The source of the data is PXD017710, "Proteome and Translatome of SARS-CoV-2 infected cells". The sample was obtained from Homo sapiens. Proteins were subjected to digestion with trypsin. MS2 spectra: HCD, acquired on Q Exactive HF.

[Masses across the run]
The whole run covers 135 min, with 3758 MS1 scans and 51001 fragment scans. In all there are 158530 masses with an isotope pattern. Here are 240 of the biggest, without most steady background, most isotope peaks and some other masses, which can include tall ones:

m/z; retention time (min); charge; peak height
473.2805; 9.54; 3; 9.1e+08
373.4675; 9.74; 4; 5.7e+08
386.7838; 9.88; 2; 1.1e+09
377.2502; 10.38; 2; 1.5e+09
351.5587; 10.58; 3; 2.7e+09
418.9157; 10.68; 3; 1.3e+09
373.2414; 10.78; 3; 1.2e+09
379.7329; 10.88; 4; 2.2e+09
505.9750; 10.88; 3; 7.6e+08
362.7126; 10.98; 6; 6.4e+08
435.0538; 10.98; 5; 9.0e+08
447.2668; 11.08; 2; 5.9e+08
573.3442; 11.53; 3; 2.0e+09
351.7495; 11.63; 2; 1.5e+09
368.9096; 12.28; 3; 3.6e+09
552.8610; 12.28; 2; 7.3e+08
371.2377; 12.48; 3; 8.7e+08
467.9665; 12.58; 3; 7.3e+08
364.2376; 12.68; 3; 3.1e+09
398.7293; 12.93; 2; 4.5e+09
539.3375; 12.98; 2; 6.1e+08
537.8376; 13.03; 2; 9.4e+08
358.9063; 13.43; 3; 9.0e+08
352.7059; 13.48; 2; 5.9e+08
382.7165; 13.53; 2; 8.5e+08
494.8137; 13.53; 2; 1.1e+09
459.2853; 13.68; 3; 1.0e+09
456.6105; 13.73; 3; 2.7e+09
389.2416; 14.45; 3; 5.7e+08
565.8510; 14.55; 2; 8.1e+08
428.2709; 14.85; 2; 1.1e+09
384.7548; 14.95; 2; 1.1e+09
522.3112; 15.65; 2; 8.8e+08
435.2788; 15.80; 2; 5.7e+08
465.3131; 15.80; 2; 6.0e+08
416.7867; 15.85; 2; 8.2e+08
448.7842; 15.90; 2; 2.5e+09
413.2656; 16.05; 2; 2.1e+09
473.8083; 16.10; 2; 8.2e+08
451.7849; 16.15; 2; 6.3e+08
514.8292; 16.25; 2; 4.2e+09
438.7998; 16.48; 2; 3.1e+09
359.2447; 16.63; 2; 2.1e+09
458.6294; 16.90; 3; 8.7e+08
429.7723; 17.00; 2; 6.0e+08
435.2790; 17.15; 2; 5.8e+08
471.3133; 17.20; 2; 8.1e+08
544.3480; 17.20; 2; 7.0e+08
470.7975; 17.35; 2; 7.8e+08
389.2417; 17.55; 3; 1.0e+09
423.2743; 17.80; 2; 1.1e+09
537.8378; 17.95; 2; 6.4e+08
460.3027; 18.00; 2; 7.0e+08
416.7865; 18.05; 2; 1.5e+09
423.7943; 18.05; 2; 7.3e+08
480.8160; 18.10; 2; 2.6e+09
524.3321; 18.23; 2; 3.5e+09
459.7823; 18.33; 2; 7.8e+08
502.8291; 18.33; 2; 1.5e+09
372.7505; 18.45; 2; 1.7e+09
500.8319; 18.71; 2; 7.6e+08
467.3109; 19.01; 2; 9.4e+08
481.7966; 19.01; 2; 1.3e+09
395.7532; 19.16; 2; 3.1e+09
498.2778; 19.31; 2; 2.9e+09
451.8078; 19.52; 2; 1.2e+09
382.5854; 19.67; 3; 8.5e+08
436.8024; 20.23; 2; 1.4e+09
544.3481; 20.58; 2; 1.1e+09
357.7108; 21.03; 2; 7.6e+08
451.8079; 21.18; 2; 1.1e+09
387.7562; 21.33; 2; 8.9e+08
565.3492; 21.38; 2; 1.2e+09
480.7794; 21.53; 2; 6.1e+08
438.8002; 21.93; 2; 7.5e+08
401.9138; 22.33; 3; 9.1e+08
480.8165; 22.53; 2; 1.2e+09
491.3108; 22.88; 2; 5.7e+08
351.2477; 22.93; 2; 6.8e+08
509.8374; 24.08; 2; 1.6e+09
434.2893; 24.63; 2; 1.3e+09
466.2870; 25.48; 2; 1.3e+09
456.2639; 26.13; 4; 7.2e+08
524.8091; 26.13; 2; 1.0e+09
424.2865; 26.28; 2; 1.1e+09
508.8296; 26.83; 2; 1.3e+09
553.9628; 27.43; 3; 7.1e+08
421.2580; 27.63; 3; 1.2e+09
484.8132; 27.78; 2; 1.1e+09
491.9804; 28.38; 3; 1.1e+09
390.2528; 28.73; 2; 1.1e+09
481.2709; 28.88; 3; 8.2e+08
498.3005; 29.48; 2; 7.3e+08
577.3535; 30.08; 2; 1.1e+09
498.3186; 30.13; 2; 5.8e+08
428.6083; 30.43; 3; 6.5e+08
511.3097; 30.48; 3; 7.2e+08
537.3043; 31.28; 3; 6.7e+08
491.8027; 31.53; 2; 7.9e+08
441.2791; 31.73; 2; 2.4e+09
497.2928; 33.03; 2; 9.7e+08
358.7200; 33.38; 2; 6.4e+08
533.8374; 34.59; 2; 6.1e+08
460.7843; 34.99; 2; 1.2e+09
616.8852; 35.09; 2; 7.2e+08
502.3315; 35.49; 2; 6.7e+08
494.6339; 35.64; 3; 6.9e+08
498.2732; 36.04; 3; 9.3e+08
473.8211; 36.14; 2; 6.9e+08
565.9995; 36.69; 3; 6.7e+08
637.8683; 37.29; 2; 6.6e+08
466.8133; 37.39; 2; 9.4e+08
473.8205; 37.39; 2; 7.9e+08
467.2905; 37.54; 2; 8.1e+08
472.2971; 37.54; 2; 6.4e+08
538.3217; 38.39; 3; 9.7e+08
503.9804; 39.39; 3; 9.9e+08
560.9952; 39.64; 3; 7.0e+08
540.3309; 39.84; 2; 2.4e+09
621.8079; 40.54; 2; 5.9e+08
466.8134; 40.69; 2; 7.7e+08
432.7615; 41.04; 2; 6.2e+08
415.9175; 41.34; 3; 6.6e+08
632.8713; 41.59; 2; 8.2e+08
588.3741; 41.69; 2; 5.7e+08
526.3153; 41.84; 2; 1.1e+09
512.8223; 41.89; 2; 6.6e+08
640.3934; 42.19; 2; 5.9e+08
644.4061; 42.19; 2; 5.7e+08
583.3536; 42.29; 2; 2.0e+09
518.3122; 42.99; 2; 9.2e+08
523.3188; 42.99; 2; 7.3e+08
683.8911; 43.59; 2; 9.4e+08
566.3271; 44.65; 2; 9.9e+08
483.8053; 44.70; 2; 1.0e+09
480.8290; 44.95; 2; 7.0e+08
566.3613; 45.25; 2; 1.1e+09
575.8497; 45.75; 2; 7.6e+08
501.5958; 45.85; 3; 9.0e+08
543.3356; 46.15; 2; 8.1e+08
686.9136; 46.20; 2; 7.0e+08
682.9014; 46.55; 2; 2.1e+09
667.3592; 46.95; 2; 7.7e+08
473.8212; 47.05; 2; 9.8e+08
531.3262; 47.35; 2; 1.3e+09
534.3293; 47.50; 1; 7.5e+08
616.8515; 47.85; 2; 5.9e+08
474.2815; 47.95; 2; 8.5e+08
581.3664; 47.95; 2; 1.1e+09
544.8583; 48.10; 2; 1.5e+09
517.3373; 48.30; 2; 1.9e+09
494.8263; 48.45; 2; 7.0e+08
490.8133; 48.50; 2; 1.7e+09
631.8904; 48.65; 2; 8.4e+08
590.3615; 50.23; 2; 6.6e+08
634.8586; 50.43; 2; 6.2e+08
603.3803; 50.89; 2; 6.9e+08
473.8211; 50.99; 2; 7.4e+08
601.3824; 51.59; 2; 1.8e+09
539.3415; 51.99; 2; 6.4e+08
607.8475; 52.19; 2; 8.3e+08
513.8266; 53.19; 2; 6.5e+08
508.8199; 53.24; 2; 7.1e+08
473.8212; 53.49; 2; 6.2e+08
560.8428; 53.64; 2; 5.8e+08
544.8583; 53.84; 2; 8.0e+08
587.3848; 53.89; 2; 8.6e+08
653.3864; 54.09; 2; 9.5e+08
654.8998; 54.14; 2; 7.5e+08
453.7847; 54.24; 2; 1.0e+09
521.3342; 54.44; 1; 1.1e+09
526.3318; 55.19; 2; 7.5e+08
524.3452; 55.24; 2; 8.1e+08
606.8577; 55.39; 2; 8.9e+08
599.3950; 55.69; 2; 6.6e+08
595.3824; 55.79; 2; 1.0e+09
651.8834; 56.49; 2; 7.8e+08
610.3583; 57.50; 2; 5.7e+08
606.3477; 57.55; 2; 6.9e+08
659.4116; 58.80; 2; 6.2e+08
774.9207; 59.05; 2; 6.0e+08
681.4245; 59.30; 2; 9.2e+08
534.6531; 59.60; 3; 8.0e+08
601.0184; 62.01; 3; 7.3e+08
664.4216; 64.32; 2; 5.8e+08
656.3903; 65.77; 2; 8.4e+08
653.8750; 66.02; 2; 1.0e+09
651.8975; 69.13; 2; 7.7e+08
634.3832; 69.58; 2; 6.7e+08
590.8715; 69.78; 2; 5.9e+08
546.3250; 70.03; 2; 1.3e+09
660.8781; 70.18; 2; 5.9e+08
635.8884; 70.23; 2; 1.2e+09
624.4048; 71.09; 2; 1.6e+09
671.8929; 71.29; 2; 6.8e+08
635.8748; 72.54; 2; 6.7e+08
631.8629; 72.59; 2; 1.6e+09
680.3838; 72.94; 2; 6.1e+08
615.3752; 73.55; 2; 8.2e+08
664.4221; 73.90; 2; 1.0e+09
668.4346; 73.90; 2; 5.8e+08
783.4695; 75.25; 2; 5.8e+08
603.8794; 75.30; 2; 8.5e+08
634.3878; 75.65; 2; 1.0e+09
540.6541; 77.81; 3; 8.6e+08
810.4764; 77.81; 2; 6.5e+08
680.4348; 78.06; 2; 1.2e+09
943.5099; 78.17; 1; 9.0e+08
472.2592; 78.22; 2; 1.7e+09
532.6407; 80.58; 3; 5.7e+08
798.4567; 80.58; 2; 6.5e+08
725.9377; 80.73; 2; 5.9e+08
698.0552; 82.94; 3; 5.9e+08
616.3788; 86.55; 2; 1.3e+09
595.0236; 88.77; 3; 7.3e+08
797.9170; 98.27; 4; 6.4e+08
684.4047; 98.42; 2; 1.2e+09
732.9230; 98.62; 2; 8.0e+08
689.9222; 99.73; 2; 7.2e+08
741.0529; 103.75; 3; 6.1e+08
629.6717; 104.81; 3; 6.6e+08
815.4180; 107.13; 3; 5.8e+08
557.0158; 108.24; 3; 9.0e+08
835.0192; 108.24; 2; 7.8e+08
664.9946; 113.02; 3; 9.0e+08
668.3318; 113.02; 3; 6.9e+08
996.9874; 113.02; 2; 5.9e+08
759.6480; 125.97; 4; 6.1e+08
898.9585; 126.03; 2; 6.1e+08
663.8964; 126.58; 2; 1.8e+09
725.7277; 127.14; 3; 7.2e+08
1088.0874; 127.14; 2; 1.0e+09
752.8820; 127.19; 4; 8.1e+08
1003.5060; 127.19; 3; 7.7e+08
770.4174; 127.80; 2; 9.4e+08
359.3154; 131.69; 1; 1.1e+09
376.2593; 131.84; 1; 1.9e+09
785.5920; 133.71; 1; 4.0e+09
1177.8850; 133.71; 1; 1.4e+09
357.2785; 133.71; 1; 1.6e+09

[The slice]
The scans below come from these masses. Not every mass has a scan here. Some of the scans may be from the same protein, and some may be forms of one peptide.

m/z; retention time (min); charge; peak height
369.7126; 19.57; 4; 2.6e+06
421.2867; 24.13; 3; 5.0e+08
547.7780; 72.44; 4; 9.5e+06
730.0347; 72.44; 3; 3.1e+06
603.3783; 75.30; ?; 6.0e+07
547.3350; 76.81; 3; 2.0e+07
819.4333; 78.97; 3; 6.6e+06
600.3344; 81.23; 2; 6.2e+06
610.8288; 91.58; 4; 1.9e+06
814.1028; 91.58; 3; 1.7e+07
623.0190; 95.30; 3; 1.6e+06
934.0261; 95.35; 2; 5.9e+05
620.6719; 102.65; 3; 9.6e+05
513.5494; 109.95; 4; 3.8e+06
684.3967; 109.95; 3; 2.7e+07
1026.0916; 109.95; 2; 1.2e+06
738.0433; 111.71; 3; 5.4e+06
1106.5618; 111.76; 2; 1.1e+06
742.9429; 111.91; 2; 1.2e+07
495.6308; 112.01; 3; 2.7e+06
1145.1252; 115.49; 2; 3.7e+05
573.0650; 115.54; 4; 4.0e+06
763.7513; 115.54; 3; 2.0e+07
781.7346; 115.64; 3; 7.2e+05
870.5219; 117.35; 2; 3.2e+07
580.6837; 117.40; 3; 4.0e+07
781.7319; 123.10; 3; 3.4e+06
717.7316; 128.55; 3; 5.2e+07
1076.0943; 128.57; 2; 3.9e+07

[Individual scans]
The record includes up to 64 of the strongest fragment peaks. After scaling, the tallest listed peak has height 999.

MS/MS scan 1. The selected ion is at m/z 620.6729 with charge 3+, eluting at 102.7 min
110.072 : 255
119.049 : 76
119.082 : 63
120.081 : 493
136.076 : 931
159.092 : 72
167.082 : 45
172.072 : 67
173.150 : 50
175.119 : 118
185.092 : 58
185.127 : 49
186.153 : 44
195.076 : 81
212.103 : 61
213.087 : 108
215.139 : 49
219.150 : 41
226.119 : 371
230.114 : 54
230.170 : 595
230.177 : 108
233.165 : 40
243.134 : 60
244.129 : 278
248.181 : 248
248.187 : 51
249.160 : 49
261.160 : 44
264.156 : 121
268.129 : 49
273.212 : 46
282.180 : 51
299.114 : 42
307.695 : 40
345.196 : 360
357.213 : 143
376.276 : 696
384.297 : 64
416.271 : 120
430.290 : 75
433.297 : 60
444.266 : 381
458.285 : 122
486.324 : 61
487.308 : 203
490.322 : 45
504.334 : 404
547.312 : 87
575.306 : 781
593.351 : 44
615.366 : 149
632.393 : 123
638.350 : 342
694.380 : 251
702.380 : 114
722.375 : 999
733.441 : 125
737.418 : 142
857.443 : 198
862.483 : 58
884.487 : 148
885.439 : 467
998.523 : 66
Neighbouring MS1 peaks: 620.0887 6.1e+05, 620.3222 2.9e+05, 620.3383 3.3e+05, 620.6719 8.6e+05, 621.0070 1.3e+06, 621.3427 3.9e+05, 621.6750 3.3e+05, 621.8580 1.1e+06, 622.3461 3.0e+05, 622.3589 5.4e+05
Best match: (+229.16)-DVMFYLETQQK(+229.16)
Confidence in the match: secure, 99%
Lower-ranked matches: n/a
Source protein: BRCA1-associated protein (BRAP, Q7Z569)
Peak labels:
* 120.081 = imm(F)
* 136.076 = imm(Y)
* 212.103 = TQ-18 internal
* 215.139 = LE-28 internal
* 230.114 = TQ internal
* 230.170 = intact tag
* 243.134 = LE internal
* 345.196 = b1
* 376.276 = y1
* 416.271 = a2
* 444.266 = b2
* 486.324 = y2-18
* 487.308 = y2-17
* 504.334 = y2
* 547.312 = a3
* 575.306 = b3
* 615.366 = y3-17
* 632.393 = y3
* 694.380 = a4
* 722.375 = b4
* 733.441 = y4
* 857.443 = a5
* 862.483 = y5
* 885.439 = b5
* 998.523 = b6

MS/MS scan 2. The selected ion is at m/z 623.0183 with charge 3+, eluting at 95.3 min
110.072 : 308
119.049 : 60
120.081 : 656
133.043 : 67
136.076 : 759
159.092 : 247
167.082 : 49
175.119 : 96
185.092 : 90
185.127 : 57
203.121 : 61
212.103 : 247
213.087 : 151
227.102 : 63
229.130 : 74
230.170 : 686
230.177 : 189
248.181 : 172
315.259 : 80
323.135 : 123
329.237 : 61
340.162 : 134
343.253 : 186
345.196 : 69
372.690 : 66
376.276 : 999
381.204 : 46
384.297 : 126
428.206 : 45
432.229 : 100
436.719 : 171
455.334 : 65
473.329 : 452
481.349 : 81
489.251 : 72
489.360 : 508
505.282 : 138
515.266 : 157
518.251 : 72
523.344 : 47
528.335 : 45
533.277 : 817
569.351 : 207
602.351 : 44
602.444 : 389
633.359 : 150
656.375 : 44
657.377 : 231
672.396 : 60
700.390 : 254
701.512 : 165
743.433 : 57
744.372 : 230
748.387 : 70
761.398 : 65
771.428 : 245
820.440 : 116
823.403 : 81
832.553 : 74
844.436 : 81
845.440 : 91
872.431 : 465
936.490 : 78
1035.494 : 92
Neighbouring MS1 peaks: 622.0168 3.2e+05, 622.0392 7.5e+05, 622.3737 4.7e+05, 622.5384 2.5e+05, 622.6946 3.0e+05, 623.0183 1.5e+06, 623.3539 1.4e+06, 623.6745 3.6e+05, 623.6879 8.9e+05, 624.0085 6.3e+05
Best match: (+229.16)-DSTPNQYMVLIK(+229.16)
Confidence in the match: secure, 99%
Lower-ranked matches: n/a
Source protein: BRCA1-associated protein (BRAP, Q7Z569)
Peak labels:
* 136.076 = imm(Y)
* 212.103 = PN internal
* 230.170 = intact tag
* 340.162 = PNQ internal
* 345.196 = b1
* 376.276 = y1
* 432.229 = b2
* 489.360 = y2
* 505.282 = a3
* 515.266 = b3-18
* 533.277 = b3
* 602.444 = y3
* 701.512 = y4
* 744.372 = b5
* 832.553 = y5
* 844.436 = a6
* 872.431 = b6
* 1035.494 = b7

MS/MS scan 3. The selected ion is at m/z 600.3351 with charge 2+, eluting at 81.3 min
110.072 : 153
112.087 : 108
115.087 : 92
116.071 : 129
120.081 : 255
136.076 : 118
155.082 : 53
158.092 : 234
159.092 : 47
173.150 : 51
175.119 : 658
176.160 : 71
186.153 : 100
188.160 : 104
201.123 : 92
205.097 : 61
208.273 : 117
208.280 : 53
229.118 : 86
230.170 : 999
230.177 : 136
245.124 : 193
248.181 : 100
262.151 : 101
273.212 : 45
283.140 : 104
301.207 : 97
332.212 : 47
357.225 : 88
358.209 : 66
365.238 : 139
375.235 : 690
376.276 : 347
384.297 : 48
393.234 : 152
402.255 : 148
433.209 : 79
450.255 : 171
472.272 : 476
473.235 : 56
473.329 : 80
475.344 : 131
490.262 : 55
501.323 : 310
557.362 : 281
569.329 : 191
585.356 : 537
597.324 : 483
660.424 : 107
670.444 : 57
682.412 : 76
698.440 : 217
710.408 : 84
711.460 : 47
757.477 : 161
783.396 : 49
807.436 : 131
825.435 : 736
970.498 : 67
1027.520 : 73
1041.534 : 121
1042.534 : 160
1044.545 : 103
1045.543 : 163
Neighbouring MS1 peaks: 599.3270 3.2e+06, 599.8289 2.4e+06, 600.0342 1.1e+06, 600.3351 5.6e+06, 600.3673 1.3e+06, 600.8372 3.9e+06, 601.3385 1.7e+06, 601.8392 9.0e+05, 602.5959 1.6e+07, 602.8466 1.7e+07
Best match: (+229.16)-YGFIDLSR
Confidence in the match: secure, 99%
Lower-ranked matches: n/a
Source protein: Dipeptidyl peptidase 9 (DPP9, Q86TI2)
Peak labels:
* 112.087 = imm(R-17)
* 120.081 = imm(F)
* 136.076 = imm(Y)
* 158.092 = y1-17
* 175.119 = y1
* 201.123 = LS internal
* 205.097 = GF internal
* 229.118 = ID internal
* 230.170 = intact tag
* 245.124 = y2-17
* 262.151 = y2
* 357.225 = y3-18
* 358.209 = y3-17
* 365.238 = a1
* 375.235 = y3
* 393.234 = b1
* 433.209 = GFID internal
* 450.255 = b2
* 473.235 = y4-17
* 490.262 = y4
* 569.329 = a3
* 597.324 = b3
* 682.412 = a4
* 710.408 = b4
* 807.436 = y7
* 825.435 = b5

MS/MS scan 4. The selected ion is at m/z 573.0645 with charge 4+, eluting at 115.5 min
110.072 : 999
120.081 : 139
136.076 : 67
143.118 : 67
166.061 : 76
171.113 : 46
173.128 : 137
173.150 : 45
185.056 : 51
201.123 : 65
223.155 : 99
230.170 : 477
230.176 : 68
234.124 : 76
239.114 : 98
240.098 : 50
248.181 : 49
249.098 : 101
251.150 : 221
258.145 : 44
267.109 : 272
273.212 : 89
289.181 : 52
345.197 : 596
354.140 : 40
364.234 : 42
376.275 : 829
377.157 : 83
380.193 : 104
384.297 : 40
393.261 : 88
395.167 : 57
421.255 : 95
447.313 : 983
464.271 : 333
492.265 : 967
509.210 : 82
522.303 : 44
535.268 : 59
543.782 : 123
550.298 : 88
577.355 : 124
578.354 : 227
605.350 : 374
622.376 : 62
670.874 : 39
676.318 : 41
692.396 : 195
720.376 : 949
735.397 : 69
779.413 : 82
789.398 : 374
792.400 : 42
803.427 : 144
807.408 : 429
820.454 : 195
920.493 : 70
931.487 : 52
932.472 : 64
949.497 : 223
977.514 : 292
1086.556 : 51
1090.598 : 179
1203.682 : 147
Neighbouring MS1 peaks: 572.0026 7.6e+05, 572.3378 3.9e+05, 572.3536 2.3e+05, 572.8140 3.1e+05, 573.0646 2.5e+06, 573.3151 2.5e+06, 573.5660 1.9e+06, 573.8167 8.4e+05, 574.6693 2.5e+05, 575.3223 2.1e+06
Best match: (+229.16)-DFIDSLGLLHEQNMAK(+229.16)
Confidence in the match: secure, 99%
Lower-ranked matches: n/a
Source protein: Eukaryotic translation initiation factor 3 subunit M (EIF3M, Q7L2H7)
Peak labels:
* 110.072 = imm(H)
* 120.081 = imm(F)
* 143.118 = LG-28 internal
* 171.113 = LG internal
* 173.128 = SL-28 internal
* 201.123 = SL internal
* 223.155 = LH-28 internal
* 230.170 = intact tag
* 239.114 = HE-28 internal
* 249.098 = HE-18 internal
* 251.150 = LH internal
* 258.145 = SLG internal
* 267.109 = HE internal
* 345.197 = b1
* 364.234 = LLH internal
* 376.275 = y1
* 377.157 = HEQ-18 internal
* 380.193 = LHE internal
* 395.167 = HEQ internal
* 421.255 = GLLH internal
* 447.313 = y2
* 464.271 = a2
* 492.265 = b2
* 509.210 = HEQN internal
* 535.268 = y7-17^2
* 543.782 = y7^2
* 577.355 = a3
* 578.354 = y3
* 605.350 = b3
* 670.874 = b10^2
* 692.396 = y4
* 720.376 = b4
* 735.397 = b11^2
* 779.413 = a5
* 789.398 = b5-18
* 803.427 = y5-17
* 807.408 = b5
* 820.454 = y5
* 920.493 = b6
* 931.487 = y6-18
* 932.472 = y6-17
* 949.497 = y6
* 977.514 = b7
* 1086.556 = y7
* 1090.598 = b8
* 1203.682 = b9

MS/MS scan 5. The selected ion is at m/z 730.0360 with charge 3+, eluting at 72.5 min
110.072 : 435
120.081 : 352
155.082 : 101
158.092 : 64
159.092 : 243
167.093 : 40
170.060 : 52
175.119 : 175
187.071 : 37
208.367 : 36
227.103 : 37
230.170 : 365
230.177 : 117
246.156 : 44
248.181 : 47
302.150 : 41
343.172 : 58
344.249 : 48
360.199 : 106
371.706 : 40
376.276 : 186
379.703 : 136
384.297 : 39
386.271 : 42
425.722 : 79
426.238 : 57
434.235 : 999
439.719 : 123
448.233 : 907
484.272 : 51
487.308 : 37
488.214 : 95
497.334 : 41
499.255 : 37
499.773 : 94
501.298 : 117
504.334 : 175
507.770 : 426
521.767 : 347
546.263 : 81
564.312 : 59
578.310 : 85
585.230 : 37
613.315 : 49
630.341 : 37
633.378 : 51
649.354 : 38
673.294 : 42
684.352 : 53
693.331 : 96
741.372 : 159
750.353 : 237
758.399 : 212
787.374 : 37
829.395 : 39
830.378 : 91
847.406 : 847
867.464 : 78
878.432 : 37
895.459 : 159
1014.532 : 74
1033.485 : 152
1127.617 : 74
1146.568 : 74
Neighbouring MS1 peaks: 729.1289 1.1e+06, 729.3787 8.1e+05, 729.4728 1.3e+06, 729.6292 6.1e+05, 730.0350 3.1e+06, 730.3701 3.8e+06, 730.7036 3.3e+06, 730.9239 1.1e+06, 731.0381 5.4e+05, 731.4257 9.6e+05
Best match: (+229.16)-RDEAGHFLWPGFGENAR
Confidence in the match: secure, 99%
Lower-ranked matches: n/a
Source protein: Phosphoenolpyruvate carboxykinase [GTP], mitochondrial (PCK2, Q16822)
Peak labels:
* 110.072 = imm(H)
* 120.081 = imm(F)
* 155.082 = PG internal
* 158.092 = y1-17
* 159.092 = imm(W)
* 175.119 = y1
* 187.071 = GE internal
* 230.170 = intact tag
* 246.156 = y2
* 302.150 = PGF internal
* 343.172 = y3-17
* 360.199 = y3
* 379.703 = b5^2
* 386.271 = b1
* 439.719 = b6-17^2
* 448.233 = b6^2
* 484.272 = b2-17
* 488.214 = PGFGE internal
* 501.298 = b2
* 521.767 = b7^2
* 546.263 = y5
* 578.310 = b8^2
* 613.315 = b3-17
* 630.341 = b3
* 684.352 = b4-17
* 693.331 = y6
* 741.372 = b5-17
* 750.353 = y7
* 758.399 = b5
* 829.395 = y8-18
* 830.378 = y8-17
* 847.406 = y8
* 867.464 = a6
* 878.432 = b6-17
* 895.459 = b6
* 1033.485 = y9
* 1146.568 = y10

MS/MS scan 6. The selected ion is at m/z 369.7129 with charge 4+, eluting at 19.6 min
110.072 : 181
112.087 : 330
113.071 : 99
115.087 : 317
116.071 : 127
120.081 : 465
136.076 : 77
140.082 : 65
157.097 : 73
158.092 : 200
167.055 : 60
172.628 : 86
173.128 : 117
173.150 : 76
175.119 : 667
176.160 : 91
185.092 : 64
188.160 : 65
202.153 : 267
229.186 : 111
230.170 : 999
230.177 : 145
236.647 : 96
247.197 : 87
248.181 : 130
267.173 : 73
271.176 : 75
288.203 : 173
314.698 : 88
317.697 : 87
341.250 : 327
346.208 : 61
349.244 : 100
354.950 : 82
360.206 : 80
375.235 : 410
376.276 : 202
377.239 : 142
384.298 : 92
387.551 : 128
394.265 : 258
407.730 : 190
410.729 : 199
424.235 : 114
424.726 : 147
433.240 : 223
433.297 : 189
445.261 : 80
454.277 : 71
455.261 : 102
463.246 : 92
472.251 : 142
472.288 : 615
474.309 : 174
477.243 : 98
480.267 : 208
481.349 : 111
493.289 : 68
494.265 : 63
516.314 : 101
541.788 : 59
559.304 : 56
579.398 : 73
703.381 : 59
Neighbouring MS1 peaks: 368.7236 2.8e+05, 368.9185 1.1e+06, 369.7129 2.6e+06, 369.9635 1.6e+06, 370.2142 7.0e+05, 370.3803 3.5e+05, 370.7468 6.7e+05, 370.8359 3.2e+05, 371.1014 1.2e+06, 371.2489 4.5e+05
Best match: (+229.16)-FREGERPSLR
Confidence in the match: secure, 99%
Lower-ranked matches: n/a
Source protein: Eukaryotic translation initiation factor 3 subunit M (EIF3M, Q7L2H7)
Peak labels:
* 112.087 = imm(R-17)
* 120.081 = imm(F)
* 158.092 = y1-17
* 175.119 = y1
* 230.170 = intact tag
* 236.647 = y4^2
* 267.173 = b2^2
* 271.176 = y2-17
* 288.203 = y2
* 314.698 = y5^2
* 349.244 = a1
* 360.206 = b4^2
* 375.235 = y3
* 377.239 = b1
* 407.730 = y7^2
* 424.726 = b5^2
* 454.277 = y4-18
* 455.261 = y4-17
* 463.246 = y8-18^2
* 472.251 = y8^2
* 472.288 = y4
* 494.265 = b6-17^2
* 516.314 = b2-17
* 541.788 = y9-17^2

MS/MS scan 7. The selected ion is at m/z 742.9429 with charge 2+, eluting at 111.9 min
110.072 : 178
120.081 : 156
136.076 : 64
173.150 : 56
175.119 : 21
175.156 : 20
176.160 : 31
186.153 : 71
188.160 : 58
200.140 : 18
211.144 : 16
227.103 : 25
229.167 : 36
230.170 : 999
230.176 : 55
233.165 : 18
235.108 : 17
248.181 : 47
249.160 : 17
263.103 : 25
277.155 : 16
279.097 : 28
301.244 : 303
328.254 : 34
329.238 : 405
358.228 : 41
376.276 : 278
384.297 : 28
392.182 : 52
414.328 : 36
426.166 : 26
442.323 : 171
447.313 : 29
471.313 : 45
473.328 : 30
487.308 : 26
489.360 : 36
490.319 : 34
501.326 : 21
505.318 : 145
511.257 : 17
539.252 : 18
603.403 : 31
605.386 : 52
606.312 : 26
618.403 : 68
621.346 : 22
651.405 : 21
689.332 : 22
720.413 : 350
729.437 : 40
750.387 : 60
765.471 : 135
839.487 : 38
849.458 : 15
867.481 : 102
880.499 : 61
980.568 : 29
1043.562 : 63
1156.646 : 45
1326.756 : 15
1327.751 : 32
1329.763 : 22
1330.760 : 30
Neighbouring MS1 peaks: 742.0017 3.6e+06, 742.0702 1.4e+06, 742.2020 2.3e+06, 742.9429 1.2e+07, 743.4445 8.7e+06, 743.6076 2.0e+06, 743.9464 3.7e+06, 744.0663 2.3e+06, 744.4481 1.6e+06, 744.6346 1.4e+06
Best match: (+229.16)-VIYDFIEK(+229.16)
Confidence in the match: secure, 99%
Lower-ranked matches: n/a
Source protein: Actin nucleation-promoting factor WASL (WASL, O00401)
Peak labels:
* 120.081 = imm(F)
* 136.076 = imm(Y)
* 230.170 = intact tag
* 235.108 = DF-28 internal
* 249.160 = IY-28 internal
* 263.103 = DF internal
* 277.155 = IY internal
* 279.097 = YD internal
* 301.244 = a1
* 329.238 = b1
* 376.276 = y1
* 392.182 = IYD internal
* 414.328 = a2
* 426.166 = YDF internal
* 442.323 = b2
* 487.308 = y2-18
* 505.318 = y2
* 539.252 = IYDF internal
* 605.386 = b3
* 618.403 = y3
* 720.413 = b4
* 765.471 = y4
* 839.487 = a5
* 867.481 = b5
* 880.499 = y5
* 980.568 = b6
* 1043.562 = y6
* 1156.646 = y7

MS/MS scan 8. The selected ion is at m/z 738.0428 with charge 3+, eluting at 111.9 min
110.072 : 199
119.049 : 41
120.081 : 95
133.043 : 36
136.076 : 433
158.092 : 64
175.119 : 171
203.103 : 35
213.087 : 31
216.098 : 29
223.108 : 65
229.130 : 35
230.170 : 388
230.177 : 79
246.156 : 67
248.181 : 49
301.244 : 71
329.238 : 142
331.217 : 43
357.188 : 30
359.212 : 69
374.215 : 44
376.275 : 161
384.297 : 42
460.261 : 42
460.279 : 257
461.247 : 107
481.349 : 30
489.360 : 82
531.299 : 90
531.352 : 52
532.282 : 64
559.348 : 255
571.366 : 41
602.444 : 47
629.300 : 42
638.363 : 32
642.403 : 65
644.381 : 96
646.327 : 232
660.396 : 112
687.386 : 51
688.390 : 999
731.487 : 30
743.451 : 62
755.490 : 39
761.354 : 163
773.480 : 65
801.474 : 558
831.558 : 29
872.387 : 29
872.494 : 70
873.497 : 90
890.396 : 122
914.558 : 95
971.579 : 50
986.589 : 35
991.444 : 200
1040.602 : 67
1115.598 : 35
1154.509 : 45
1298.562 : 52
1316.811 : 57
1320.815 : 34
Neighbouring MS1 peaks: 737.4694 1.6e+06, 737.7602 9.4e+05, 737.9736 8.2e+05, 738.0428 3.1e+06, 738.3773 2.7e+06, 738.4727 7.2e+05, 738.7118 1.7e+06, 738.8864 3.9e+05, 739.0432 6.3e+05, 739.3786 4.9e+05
Best match: (+229.16)-VMVELLGSYTEDNASQAR
Confidence in the match: secure, 99%
Lower-ranked matches: n/a
Source protein: Eukaryotic translation initiation factor 3 subunit M (EIF3M, Q7L2H7)
Peak labels:
* 136.076 = imm(Y)
* 158.092 = y1-17
* 175.119 = y1
* 216.098 = SQ internal
* 229.130 = y2-17
* 230.170 = intact tag
* 246.156 = y2
* 301.244 = a1
* 329.238 = b1
* 357.188 = y3-17
* 374.215 = y3
* 460.279 = b2
* 461.247 = y4
* 531.352 = a3
* 532.282 = y5
* 559.348 = b3
* 629.300 = y6-17
* 646.327 = y6
* 660.396 = a4
* 688.390 = b4
* 761.354 = y7
* 773.480 = a5
* 801.474 = b5
* 872.387 = y8-18
* 890.396 = y8
* 914.558 = b6
* 971.579 = b7
* 991.444 = y9
* 1040.602 = b8-18
* 1154.509 = y10
* 1298.562 = y12

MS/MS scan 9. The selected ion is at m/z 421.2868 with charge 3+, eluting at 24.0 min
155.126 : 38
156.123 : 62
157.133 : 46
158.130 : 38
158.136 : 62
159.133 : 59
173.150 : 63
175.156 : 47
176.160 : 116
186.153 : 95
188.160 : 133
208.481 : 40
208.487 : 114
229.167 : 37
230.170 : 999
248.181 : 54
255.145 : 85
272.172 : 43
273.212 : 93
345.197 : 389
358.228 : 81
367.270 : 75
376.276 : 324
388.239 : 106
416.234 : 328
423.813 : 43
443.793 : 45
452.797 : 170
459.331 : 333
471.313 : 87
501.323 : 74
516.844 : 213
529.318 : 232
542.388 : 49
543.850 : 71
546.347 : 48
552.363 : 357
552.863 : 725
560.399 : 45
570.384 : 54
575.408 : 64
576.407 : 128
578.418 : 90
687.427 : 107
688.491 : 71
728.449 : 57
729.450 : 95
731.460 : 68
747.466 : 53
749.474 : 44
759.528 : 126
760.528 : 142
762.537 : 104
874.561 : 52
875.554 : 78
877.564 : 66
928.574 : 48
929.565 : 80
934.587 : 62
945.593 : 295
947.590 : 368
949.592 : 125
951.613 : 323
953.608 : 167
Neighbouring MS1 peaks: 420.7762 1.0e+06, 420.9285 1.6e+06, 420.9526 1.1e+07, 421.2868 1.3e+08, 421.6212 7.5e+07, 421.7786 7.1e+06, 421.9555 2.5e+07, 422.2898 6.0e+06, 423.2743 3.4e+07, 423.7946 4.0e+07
Best match: not identified

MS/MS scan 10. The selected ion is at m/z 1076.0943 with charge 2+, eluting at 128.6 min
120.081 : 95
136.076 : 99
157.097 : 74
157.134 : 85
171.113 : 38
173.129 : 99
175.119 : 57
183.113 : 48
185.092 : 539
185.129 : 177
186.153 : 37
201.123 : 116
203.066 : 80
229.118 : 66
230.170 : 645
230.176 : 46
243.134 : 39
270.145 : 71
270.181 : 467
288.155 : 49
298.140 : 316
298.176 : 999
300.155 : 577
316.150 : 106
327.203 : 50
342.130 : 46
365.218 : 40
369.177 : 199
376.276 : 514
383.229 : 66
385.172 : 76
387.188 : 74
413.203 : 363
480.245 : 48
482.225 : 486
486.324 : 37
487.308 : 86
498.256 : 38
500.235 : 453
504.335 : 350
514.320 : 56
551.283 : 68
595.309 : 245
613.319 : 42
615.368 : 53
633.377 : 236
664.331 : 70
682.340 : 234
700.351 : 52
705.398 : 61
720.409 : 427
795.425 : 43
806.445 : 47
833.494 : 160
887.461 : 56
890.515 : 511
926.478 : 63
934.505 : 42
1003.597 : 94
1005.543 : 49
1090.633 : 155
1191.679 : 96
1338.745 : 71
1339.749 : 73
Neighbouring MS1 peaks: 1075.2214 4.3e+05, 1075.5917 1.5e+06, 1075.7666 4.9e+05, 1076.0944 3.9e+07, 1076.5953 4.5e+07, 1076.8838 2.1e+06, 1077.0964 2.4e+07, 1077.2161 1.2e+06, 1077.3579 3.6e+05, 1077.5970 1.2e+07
Best match: (+42.01)-AALDSLSLFTSLGLSEQK(+229.16)
Confidence in the match: secure, 99%
Lower-ranked matches: n/a
Source protein: Glutamine--tRNA ligase (QARS1, P47897)
Peak labels:
* 120.081 = imm(F)
* 157.097 = a2
* 157.134 = AL-28 internal
* 171.113 = LG internal
* 173.129 = SL-28 internal
* 183.113 = SL-18 internal
* 185.092 = b2
* 185.129 = AL internal
* 201.123 = SL internal
* 203.066 = DS internal
* 229.118 = LD internal
* 230.170 = intact tag
* 270.145 = SLS-18 internal
* 270.181 = a3
* 288.155 = SLS internal
* 298.140 = LDS-18 internal
* 298.176 = b3
* 300.155 = ALD internal
* 316.150 = LDS internal
* 376.276 = y1
* 387.188 = ALDS internal
* 413.203 = b4
* 482.225 = b5-18
* 486.324 = y2-18
* 487.308 = y2-17
* 500.235 = b5
* 504.335 = y2
* 595.309 = b6-18
* 613.319 = b6
* 615.368 = y3-18
* 633.377 = y3
* 682.340 = b7-18
* 700.351 = b7
* 720.409 = y4
* 795.425 = b8-18
* 833.494 = y5
* 890.515 = y6
* 1003.597 = y7
* 1090.633 = y8
* 1191.679 = y9
* 1338.745 = y10
* 1339.749 = y10 isotope

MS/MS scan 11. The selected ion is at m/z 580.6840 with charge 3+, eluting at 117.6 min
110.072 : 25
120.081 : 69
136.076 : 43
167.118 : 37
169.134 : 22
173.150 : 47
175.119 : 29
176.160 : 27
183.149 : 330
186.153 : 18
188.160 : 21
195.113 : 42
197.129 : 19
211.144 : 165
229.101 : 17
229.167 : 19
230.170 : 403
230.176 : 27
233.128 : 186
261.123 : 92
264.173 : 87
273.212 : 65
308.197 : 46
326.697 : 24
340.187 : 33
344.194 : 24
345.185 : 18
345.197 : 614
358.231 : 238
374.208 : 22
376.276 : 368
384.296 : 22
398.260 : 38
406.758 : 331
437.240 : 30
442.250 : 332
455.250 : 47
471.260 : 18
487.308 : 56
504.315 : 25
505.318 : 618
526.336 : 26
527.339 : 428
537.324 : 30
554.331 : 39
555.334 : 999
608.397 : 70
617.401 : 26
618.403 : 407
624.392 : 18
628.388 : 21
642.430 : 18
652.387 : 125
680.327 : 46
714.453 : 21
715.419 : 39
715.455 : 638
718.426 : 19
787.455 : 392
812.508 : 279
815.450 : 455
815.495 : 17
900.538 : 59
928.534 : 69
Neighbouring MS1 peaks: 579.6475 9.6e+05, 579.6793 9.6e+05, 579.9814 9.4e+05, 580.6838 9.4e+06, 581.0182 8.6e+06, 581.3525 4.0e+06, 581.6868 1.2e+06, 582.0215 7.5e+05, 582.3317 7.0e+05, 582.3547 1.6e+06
Best match: (+229.16)-DPIPYLPPLEK(+229.16)
Confidence in the match: secure, 99%
Lower-ranked matches: n/a
Source protein: U1 small nuclear ribonucleoprotein 70 kDa (SNRNP70, P08621)
Peak labels:
* 136.076 = imm(Y)
* 167.118 = PP-28 internal
* 183.149 = PI-28 internal
* 195.113 = PP internal
* 211.144 = PI internal
* 230.170 = intact tag
* 233.128 = PY-28 internal
* 261.123 = PY internal
* 308.197 = PIP internal
* 340.187 = PLE internal
* 345.197 = b1
* 358.231 = y4^2
* 374.208 = IPY internal
* 376.276 = y1
* 406.758 = y5^2
* 437.240 = PPLE internal
* 442.250 = b2
* 471.260 = PIPY internal
* 487.308 = y2-18
* 505.318 = y2
* 527.339 = a3
* 537.324 = b3-18
* 555.334 = b3
* 618.403 = y3
* 624.392 = a4
* 652.387 = b4
* 715.455 = y4
* 787.455 = a5
* 812.508 = y5
* 815.450 = b5
* 900.538 = a6
* 928.534 = b6

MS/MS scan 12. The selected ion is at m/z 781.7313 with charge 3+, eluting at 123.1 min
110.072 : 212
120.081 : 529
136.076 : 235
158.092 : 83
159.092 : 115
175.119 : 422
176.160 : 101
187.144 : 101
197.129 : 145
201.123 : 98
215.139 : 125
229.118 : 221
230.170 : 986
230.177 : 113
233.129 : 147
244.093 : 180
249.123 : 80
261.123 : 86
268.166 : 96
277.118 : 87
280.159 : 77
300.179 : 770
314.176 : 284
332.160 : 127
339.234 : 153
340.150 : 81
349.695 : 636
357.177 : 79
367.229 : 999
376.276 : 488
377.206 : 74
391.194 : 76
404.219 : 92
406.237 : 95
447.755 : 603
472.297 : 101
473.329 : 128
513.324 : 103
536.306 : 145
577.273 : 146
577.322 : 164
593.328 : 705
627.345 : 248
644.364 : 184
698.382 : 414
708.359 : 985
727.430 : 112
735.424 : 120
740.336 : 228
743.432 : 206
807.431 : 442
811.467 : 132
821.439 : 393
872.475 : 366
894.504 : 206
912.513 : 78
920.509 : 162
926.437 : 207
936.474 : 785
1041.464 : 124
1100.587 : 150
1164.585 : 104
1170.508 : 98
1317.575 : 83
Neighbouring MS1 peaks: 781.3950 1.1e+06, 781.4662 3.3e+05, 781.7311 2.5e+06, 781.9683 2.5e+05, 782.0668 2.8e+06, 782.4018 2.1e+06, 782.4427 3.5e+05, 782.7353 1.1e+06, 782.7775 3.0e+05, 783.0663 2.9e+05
Best match: (+229.16)-M(+15.99)VTMVEIDQMVIDGC(+57.02)K(+229.16)
Confidence in the match: secure, 99%
Lower-ranked matches: n/a
Source protein: Spermine synthase (SMS, P52788)
Peak labels:
* 230.170 = intact tag
* 357.177 = IDQ internal
* 376.276 = y1
* 377.206 = b1
* 513.324 = b3-64
* 536.306 = y2
* 577.322 = b3
* 593.328 = y3
* 644.364 = b4-64
* 708.359 = b4
* 743.432 = b5-64
* 807.431 = b5
* 821.439 = y5
* 872.475 = b6-64
* 920.509 = y6
* 936.474 = b6
* 1100.587 = b8-64
* 1164.585 = b8
Likely also present: (+229.16)-HPYALTLFEDSVYWTDR (3+, m/z 781.39): y1 175.119, y3 391.194, y4 577.273, b3 627.345, b4 698.382, y5 740.336, b5 811.467, b6 912.513, y7 926.437, y8 1041.464, y9 1170.508, y10 1317.575

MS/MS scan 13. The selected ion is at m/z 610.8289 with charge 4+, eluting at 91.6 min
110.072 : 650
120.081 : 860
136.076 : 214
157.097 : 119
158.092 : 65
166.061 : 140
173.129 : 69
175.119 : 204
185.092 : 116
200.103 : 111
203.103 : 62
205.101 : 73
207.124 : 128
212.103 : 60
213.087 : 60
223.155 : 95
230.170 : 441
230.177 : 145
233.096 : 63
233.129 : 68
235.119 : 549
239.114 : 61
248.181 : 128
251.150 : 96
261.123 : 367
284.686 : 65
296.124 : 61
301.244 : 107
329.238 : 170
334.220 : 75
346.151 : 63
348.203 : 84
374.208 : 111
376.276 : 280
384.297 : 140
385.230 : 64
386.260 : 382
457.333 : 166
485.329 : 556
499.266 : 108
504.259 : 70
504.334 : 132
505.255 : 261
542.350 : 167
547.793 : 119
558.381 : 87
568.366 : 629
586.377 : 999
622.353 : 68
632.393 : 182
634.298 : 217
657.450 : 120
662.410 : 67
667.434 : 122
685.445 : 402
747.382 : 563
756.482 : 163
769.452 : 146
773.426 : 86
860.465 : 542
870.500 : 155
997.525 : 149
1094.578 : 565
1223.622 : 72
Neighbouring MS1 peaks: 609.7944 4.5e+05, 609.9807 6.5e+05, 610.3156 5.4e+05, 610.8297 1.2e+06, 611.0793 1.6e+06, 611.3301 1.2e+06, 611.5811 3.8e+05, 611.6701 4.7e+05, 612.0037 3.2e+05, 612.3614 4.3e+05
Best match: (+229.16)-VGVTVAQTTMEPHLLEAC(+57.02)VR
Confidence in the match: secure, 99%
Lower-ranked matches: n/a
Source protein: Glutamine--tRNA ligase (QARS1, P47897)
Peak labels:
* 110.072 = imm(H)
* 157.097 = GV internal
* 158.092 = y1-17
* 175.119 = y1
* 185.092 = TT-18 internal
* 200.103 = AQ internal
* 203.103 = TT internal
* 205.101 = TM-28 internal
* 207.124 = PH-28 internal
* 223.155 = HL-28 internal
* 230.170 = intact tag
* 233.096 = TM internal
* 235.119 = PH internal
* 251.150 = HL internal
* 301.244 = a1
* 329.238 = b1
* 348.203 = PHL internal
* 386.260 = b2
* 457.333 = a3
* 485.329 = b3
* 499.266 = y8^2
* 505.255 = y4
* 547.793 = y9^2
* 558.381 = a4
* 568.366 = b4-18
* 586.377 = b4
* 634.298 = y5
* 657.450 = a5
* 667.434 = b5-18
* 685.445 = b5
* 747.382 = y6
* 756.482 = b6
* 860.465 = y7
* 997.525 = y8
* 1094.578 = y9
* 1223.622 = y10

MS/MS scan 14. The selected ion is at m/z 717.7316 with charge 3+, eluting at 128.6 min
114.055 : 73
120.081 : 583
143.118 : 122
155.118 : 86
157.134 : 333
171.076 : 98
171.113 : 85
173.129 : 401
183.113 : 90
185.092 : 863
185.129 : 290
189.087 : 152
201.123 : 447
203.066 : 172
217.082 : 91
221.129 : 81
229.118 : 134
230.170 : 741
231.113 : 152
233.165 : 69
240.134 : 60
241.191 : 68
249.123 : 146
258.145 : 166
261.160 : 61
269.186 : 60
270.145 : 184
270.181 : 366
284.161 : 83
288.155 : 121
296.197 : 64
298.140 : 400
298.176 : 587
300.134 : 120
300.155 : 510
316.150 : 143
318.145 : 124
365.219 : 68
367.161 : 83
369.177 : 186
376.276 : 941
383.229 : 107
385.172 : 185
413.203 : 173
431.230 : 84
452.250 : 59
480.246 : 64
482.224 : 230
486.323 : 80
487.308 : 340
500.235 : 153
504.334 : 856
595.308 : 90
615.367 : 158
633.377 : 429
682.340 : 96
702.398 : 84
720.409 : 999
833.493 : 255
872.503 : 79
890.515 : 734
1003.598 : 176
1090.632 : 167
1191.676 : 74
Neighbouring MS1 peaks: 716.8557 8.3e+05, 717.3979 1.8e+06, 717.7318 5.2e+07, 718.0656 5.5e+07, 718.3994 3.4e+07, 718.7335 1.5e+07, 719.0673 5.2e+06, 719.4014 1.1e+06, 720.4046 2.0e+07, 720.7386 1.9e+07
The same neutral mass as scan 10, in a different charge state and at about the same time. The peaks in common include that scan's y2, y3, y4, y5, y6, y7, y8 and y9.
Best match: (+42.01)-AALDSLSLFTSLGLSEQK(+229.16)
Confidence in the match: secure, 99%
Lower-ranked matches: n/a
Source protein: Glutamine--tRNA ligase (QARS1, P47897)
Peak labels:
* 114.055 = b1
* 120.081 = imm(F)
* 143.118 = LG-28 internal
* 157.134 = AL-28 internal
* 171.076 = TS-18 internal
* 171.113 = LG internal
* 173.129 = SL-28 internal
* 183.113 = SL-18 internal
* 185.092 = b2
* 185.129 = AL internal
* 189.087 = TS internal
* 201.123 = SL internal
* 203.066 = DS internal
* 217.082 = SE internal
* 221.129 = FT-28 internal
* 229.118 = LD internal
* 230.170 = intact tag
* 231.113 = FT-18 internal
* 233.165 = LF-28 internal
* 240.134 = SLG-18 internal
* 249.123 = FT internal
* 258.145 = SLG internal
* 261.160 = LF internal
* 270.145 = SLS-18 internal
* 270.181 = a3
* 288.155 = SLS internal
* 298.140 = LDS-18 internal
* 298.176 = b3
* 300.155 = ALD internal
* 316.150 = LDS internal
* 376.276 = y1
* 413.203 = b4
* 482.224 = b5-18
* 486.323 = y2-18
* 487.308 = y2-17
* 500.235 = b5
* 504.334 = y2
* 595.308 = b6-18
* 615.367 = y3-18
* 633.377 = y3
* 682.340 = b7-18
* 702.398 = y4-18
* 720.409 = y4
* 833.493 = y5
* 872.503 = y6-18
* 890.515 = y6
* 1003.598 = y7
* 1090.632 = y8
* 1191.676 = y9

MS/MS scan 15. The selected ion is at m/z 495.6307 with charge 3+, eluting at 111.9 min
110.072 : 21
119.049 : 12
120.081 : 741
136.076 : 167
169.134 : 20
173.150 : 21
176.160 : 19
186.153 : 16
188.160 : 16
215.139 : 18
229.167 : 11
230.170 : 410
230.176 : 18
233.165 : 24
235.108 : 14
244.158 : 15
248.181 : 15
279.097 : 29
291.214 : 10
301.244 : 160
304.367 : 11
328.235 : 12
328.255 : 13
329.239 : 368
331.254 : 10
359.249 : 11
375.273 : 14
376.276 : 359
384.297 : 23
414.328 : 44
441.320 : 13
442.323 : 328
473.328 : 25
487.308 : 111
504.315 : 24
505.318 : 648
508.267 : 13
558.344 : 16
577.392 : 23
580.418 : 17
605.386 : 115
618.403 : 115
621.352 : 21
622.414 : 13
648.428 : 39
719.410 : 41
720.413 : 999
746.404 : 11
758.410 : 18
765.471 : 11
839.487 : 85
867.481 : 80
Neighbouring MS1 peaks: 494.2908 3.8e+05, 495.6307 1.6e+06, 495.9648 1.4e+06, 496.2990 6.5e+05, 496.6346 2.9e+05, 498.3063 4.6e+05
Same neutral mass as scan 7, at another charge and at about the same time. The peaks in common include scan 7's b2, b3, b4, b5, y1, y2, y3 and y4.
Best match: (+229.16)-VIYDFIEK(+229.16)
Confidence in the match: secure, 99%
Lower-ranked matches: n/a
Source protein: Actin nucleation-promoting factor WASL (WASL, O00401)
Peak labels:
* 120.081 = imm(F)
* 136.076 = imm(Y)
* 230.170 = intact tag
* 244.158 = y2-18^2
* 279.097 = YD internal
* 301.244 = a1
* 329.239 = b1
* 359.249 = y1-17
* 376.276 = y1
* 414.328 = a2
* 442.323 = b2
* 487.308 = y2-18
* 505.318 = y2
* 577.392 = a3
* 605.386 = b3
* 618.403 = y3
* 720.413 = b4
* 765.471 = y4
* 839.487 = a5
* 867.481 = b5

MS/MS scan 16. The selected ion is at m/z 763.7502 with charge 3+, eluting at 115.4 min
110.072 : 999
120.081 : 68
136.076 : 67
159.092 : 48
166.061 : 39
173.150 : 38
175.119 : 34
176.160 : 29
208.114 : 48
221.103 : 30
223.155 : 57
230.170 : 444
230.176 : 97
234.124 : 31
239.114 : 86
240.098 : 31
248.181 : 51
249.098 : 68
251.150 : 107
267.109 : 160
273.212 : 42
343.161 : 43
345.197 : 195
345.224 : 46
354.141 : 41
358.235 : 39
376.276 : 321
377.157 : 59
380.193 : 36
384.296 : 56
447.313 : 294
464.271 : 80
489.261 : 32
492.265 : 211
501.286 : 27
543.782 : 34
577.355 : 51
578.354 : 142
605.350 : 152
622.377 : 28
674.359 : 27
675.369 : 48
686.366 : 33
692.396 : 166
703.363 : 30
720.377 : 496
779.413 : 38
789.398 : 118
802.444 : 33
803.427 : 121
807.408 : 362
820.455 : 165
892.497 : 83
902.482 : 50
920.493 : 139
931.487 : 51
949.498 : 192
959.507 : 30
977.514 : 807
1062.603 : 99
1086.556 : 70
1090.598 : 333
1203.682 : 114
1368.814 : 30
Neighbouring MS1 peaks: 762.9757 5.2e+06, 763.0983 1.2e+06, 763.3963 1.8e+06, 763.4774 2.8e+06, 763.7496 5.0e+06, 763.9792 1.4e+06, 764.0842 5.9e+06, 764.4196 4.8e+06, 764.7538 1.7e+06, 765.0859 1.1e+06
Same neutral mass as scan 4, in a different charge state and at about the same time. Recurring here: that scan's y1, y2, y3, y4, y5, y6, y7 and y7^2.
Best match: (+229.16)-DFIDSLGLLHEQNMAK(+229.16)
Confidence in the match: secure, 99%
Lower-ranked matches: n/a
Source protein: Eukaryotic translation initiation factor 3 subunit M (EIF3M, Q7L2H7)
Peak labels:
* 110.072 = imm(H)
* 120.081 = imm(F)
* 223.155 = LH-28 internal
* 230.170 = intact tag
* 239.114 = HE-28 internal
* 249.098 = HE-18 internal
* 251.150 = LH internal
* 267.109 = HE internal
* 345.197 = b1
* 376.276 = y1
* 380.193 = LHE internal
* 447.313 = y2
* 464.271 = a2
* 492.265 = b2
* 543.782 = y7^2
* 577.355 = a3
* 578.354 = y3
* 605.350 = b3
* 675.369 = y4-17
* 692.396 = y4
* 720.377 = b4
* 779.413 = a5
* 789.398 = b5-18
* 803.427 = y5-17
* 807.408 = b5
* 820.455 = y5
* 892.497 = a6
* 902.482 = b6-18
* 920.493 = b6
* 931.487 = y6-18
* 949.498 = y6
* 959.507 = b7-18
* 977.514 = b7
* 1062.603 = a8
* 1086.556 = y7
* 1090.598 = b8
* 1203.682 = b9

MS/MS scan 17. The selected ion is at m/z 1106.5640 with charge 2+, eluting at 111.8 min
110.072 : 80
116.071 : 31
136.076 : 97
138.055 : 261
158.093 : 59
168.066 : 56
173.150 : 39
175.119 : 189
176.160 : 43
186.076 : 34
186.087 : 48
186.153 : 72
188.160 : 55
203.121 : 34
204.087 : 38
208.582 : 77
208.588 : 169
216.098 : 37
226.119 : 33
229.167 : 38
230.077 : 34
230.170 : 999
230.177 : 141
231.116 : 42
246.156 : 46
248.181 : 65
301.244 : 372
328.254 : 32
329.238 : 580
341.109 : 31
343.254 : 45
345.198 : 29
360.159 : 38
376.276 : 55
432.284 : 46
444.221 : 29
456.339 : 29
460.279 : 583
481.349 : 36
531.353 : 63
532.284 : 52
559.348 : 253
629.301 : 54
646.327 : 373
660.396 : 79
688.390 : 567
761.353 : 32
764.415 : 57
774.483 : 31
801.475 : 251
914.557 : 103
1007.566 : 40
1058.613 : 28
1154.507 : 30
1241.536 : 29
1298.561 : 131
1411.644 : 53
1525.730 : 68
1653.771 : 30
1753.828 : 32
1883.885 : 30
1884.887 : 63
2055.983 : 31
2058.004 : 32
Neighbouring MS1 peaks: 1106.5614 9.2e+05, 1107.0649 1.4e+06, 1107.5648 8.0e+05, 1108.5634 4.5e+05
The same neutral mass as scan 8, at another charge and at about the same time. The peaks in common include scan 8's b6, y1, y2, y5, y6, y7, y10 and y12.
Best match: (+229.16)-VMVELLGSYTEDNASQAR
Confidence in the match: secure, 99%
Lower-ranked matches: n/a
Source protein: Eukaryotic translation initiation factor 3 subunit M (EIF3M, Q7L2H7)
Peak labels:
* 136.076 = imm(Y)
* 158.093 = y1-17
* 175.119 = y1
* 186.087 = NA internal
* 203.121 = MV-28 internal
* 216.098 = SQ internal
* 230.077 = DN internal
* 230.170 = intact tag
* 231.116 = MV internal
* 246.156 = y2
* 301.244 = a1
* 329.238 = b1
* 360.159 = MVE internal
* 432.284 = a2
* 444.221 = y4-17
* 460.279 = b2
* 531.353 = a3
* 532.284 = y5
* 559.348 = b3
* 629.301 = y6-17
* 646.327 = y6
* 660.396 = a4
* 688.390 = b4
* 761.353 = y7
* 801.475 = b5
* 914.557 = b6
* 1058.613 = b8
* 1154.507 = y10
* 1241.536 = y11
* 1298.561 = y12
* 1411.644 = y13
* 1653.771 = y15
* 1883.885 = y17
* 1884.887 = y17 isotope

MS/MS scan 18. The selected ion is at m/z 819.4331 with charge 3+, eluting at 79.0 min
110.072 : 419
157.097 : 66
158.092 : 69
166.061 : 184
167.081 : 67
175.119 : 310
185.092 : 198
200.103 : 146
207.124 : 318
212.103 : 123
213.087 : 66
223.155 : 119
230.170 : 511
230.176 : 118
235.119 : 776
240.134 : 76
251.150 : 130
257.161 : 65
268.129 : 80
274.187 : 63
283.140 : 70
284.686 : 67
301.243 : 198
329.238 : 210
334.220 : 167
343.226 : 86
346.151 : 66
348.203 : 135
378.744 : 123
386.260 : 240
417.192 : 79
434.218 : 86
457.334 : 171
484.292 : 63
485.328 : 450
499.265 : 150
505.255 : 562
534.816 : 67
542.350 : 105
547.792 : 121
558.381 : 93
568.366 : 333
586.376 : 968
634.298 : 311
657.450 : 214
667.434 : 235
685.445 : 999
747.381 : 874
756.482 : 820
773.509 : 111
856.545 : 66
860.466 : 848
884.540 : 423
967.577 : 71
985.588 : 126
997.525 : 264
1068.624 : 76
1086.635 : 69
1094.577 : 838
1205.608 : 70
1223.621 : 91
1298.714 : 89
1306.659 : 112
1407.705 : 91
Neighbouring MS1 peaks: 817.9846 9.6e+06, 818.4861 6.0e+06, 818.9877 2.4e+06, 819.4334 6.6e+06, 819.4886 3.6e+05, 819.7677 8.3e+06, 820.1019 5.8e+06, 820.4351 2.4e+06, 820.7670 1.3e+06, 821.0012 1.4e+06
Compared with scan 13, this peptide measures about 15.99 Da heavier. Shared peaks include that scan's y5, y6, y7, y8, y8^2, y9, y9^2 and y10.
Best match: (+229.16)-VGVTVAQTTM(+15.99)EPHLLEAC(+57.02)VR
Confidence in the match: secure, 99%
Lower-ranked matches: n/a
Source protein: Glutamine--tRNA ligase (QARS1, P47897)
Peak labels:
* 110.072 = imm(H)
* 157.097 = GV internal
* 158.092 = y1-17
* 175.119 = y1
* 200.103 = AQ internal
* 207.124 = PH-28 internal
* 223.155 = HL-28 internal
* 230.170 = intact tag
* 235.119 = PH internal
* 251.150 = HL internal
* 257.161 = y2-17
* 274.187 = y2
* 301.243 = a1
* 329.238 = b1
* 348.203 = PHL internal
* 386.260 = b2
* 417.192 = y3-17
* 434.218 = y3
* 457.334 = a3
* 485.328 = b3
* 499.265 = y8^2
* 505.255 = y4
* 547.792 = y9^2
* 558.381 = a4
* 568.366 = b4-18
* 586.376 = b4
* 634.298 = y5
* 657.450 = a5
* 667.434 = b5-18
* 685.445 = b5
* 747.381 = y6
* 756.482 = b6
* 856.545 = a7
* 860.466 = y7
* 884.540 = b7
* 967.577 = b8-18
* 985.588 = b8
* 997.525 = y8
* 1068.624 = b9-18
* 1086.635 = b9
* 1094.577 = y9
* 1205.608 = y10-18
* 1223.621 = y10
* 1298.714 = b11-64
* 1306.659 = y11-64
* 1407.705 = y12-64

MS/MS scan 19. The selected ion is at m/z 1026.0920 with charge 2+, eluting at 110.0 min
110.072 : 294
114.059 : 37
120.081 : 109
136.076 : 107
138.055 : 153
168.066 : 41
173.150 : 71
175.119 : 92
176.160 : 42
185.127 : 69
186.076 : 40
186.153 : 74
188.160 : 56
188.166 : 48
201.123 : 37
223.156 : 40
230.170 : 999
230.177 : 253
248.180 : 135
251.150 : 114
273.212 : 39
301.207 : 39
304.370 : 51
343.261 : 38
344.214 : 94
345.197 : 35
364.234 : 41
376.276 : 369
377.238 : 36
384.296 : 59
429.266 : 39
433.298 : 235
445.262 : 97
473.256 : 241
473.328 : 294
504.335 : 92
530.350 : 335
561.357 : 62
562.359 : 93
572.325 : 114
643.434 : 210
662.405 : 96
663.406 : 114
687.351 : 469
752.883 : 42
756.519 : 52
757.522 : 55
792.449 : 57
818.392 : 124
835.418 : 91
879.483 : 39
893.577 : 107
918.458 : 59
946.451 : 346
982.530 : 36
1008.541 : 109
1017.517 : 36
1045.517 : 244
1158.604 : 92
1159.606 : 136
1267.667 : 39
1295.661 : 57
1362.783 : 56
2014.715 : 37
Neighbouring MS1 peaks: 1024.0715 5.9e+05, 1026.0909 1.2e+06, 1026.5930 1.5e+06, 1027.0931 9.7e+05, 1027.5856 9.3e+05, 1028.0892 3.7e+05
Best match: (+229.16)-NEVDMQVLHLLGPK(+229.16)
Confidence in the match: secure, 99%
Lower-ranked matches: n/a
Source protein: Glutamine--tRNA ligase (QARS1, P47897)
Peak labels:
* 110.072 = imm(H)
* 223.156 = LH-28 internal
* 230.170 = intact tag
* 251.150 = LH internal
* 344.214 = b1
* 364.234 = LHL internal
* 376.276 = y1
* 445.262 = a2
* 473.256 = b2
* 473.328 = y2
* 530.350 = y3
* 572.325 = b3
* 643.434 = y4
* 687.351 = b4
* 756.519 = y5
* 818.392 = b5
* 893.577 = y6
* 918.458 = a6
* 946.451 = b6
* 1017.517 = a7
* 1045.517 = b7
* 1158.604 = b8
* 1267.667 = a9
* 1295.661 = b9

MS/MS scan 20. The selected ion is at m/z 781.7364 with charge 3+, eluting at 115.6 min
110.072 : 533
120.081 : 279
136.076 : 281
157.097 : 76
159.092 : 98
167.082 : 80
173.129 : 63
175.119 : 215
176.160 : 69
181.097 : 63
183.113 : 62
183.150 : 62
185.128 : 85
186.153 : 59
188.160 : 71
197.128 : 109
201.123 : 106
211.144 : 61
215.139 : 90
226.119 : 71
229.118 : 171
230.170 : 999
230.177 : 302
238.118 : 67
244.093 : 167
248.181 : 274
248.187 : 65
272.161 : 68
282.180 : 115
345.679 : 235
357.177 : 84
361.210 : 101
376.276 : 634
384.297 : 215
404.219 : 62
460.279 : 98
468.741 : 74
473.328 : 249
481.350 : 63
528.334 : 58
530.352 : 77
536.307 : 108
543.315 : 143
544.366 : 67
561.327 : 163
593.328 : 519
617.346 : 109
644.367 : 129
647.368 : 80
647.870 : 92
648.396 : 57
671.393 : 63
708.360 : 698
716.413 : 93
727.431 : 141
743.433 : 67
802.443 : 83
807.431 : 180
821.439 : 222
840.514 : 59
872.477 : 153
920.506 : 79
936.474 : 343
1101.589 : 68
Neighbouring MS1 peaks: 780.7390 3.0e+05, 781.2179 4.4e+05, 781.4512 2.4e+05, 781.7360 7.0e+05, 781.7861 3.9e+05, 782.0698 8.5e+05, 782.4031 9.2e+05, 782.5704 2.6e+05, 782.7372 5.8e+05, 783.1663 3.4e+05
Same precursor as scan 12, but 7 min earlier. A modification may sit on another residue here, which would move the fragments between the two sites. Recurring here: that scan's b4, b5, b6, y1, y2, y3, y5 and y6.
Best match: (+229.16)-MVTM(+15.99)VEIDQMVIDGC(+57.02)K(+229.16)
Confidence in the match: secure, 99%
Lower-ranked matches: n/a
Source protein: Spermine synthase (SMS, P52788)
Peak labels:
* 230.170 = intact tag
* 345.679 = y4-18^2
* 357.177 = IDQ internal
* 361.210 = b1
* 376.276 = y1
* 460.279 = b2
* 536.307 = y2
* 543.315 = b3-18
* 561.327 = b3
* 593.328 = y3
* 644.367 = b4-64
* 708.360 = b4
* 743.433 = b5-64
* 807.431 = b5
* 821.439 = y5
* 872.477 = b6-64
* 920.506 = y6
* 936.474 = b6

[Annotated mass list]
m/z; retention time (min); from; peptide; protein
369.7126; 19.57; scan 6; (+229.16)-FREGERPSLR; EIF3M
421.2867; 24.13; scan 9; no label; -
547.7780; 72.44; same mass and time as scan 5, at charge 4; (+229.16)-RDEAGHFLWPGFGENAR; PCK2
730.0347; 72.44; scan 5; (+229.16)-RDEAGHFLWPGFGENAR; PCK2
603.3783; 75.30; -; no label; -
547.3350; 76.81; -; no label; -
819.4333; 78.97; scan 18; (+229.16)-VGVTVAQTTM(+15.99)EPHLLEAC(+57.02)VR; QARS1
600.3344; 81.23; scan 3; (+229.16)-YGFIDLSR; DPP9
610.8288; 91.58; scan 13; (+229.16)-VGVTVAQTTMEPHLLEAC(+57.02)VR; QARS1
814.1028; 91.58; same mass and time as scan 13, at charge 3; (+229.16)-VGVTVAQTTMEPHLLEAC(+57.02)VR; QARS1
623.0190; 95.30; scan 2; (+229.16)-DSTPNQYMVLIK(+229.16); BRAP
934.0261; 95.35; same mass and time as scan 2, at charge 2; (+229.16)-DSTPNQYMVLIK(+229.16); BRAP
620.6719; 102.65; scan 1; (+229.16)-DVMFYLETQQK(+229.16); BRAP
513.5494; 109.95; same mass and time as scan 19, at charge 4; (+229.16)-NEVDMQVLHLLGPK(+229.16); QARS1
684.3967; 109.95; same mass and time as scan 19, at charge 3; (+229.16)-NEVDMQVLHLLGPK(+229.16); QARS1
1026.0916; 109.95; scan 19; (+229.16)-NEVDMQVLHLLGPK(+229.16); QARS1
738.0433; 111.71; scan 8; (+229.16)-VMVELLGSYTEDNASQAR; EIF3M
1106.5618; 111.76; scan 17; (+229.16)-VMVELLGSYTEDNASQAR; EIF3M
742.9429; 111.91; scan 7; (+229.16)-VIYDFIEK(+229.16); WASL
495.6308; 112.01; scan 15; (+229.16)-VIYDFIEK(+229.16); WASL
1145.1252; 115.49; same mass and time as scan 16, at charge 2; (+229.16)-DFIDSLGLLHEQNMAK(+229.16); EIF3M
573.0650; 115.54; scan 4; (+229.16)-DFIDSLGLLHEQNMAK(+229.16); EIF3M
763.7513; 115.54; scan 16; (+229.16)-DFIDSLGLLHEQNMAK(+229.16); EIF3M
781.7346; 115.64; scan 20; (+229.16)-MVTM(+15.99)VEIDQMVIDGC(+57.02)K(+229.16); SMS
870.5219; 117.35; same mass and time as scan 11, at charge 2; (+229.16)-DPIPYLPPLEK(+229.16); SNRNP70
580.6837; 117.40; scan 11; (+229.16)-DPIPYLPPLEK(+229.16); SNRNP70
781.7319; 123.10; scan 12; (+229.16)-M(+15.99)VTMVEIDQMVIDGC(+57.02)K(+229.16); SMS
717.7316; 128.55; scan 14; (+42.01)-AALDSLSLFTSLGLSEQK(+229.16); QARS1
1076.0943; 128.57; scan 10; (+42.01)-AALDSLSLFTSLGLSEQK(+229.16); QARS1

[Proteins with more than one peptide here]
- Scans 1 and 2: 2 peptides of BRCA1-associated protein (BRAP, Q7Z569). These scans cover residues 196-207 and 535-545 of its 592 residues.
- Scans 4, 6, 8, 16 and 17: 3 peptides of Eukaryotic translation initiation factor 3 subunit M (EIF3M, Q7L2H7). These scans cover residues 93-102, 184-201 and 261-276 of its 374 residues.
- Scans 10, 13, 14, 18 and 19: 3 peptides of Glutamine--tRNA ligase (QARS1, P47897). These scans cover residues 2-19, 167-180 and 539-558 of its 775 residues.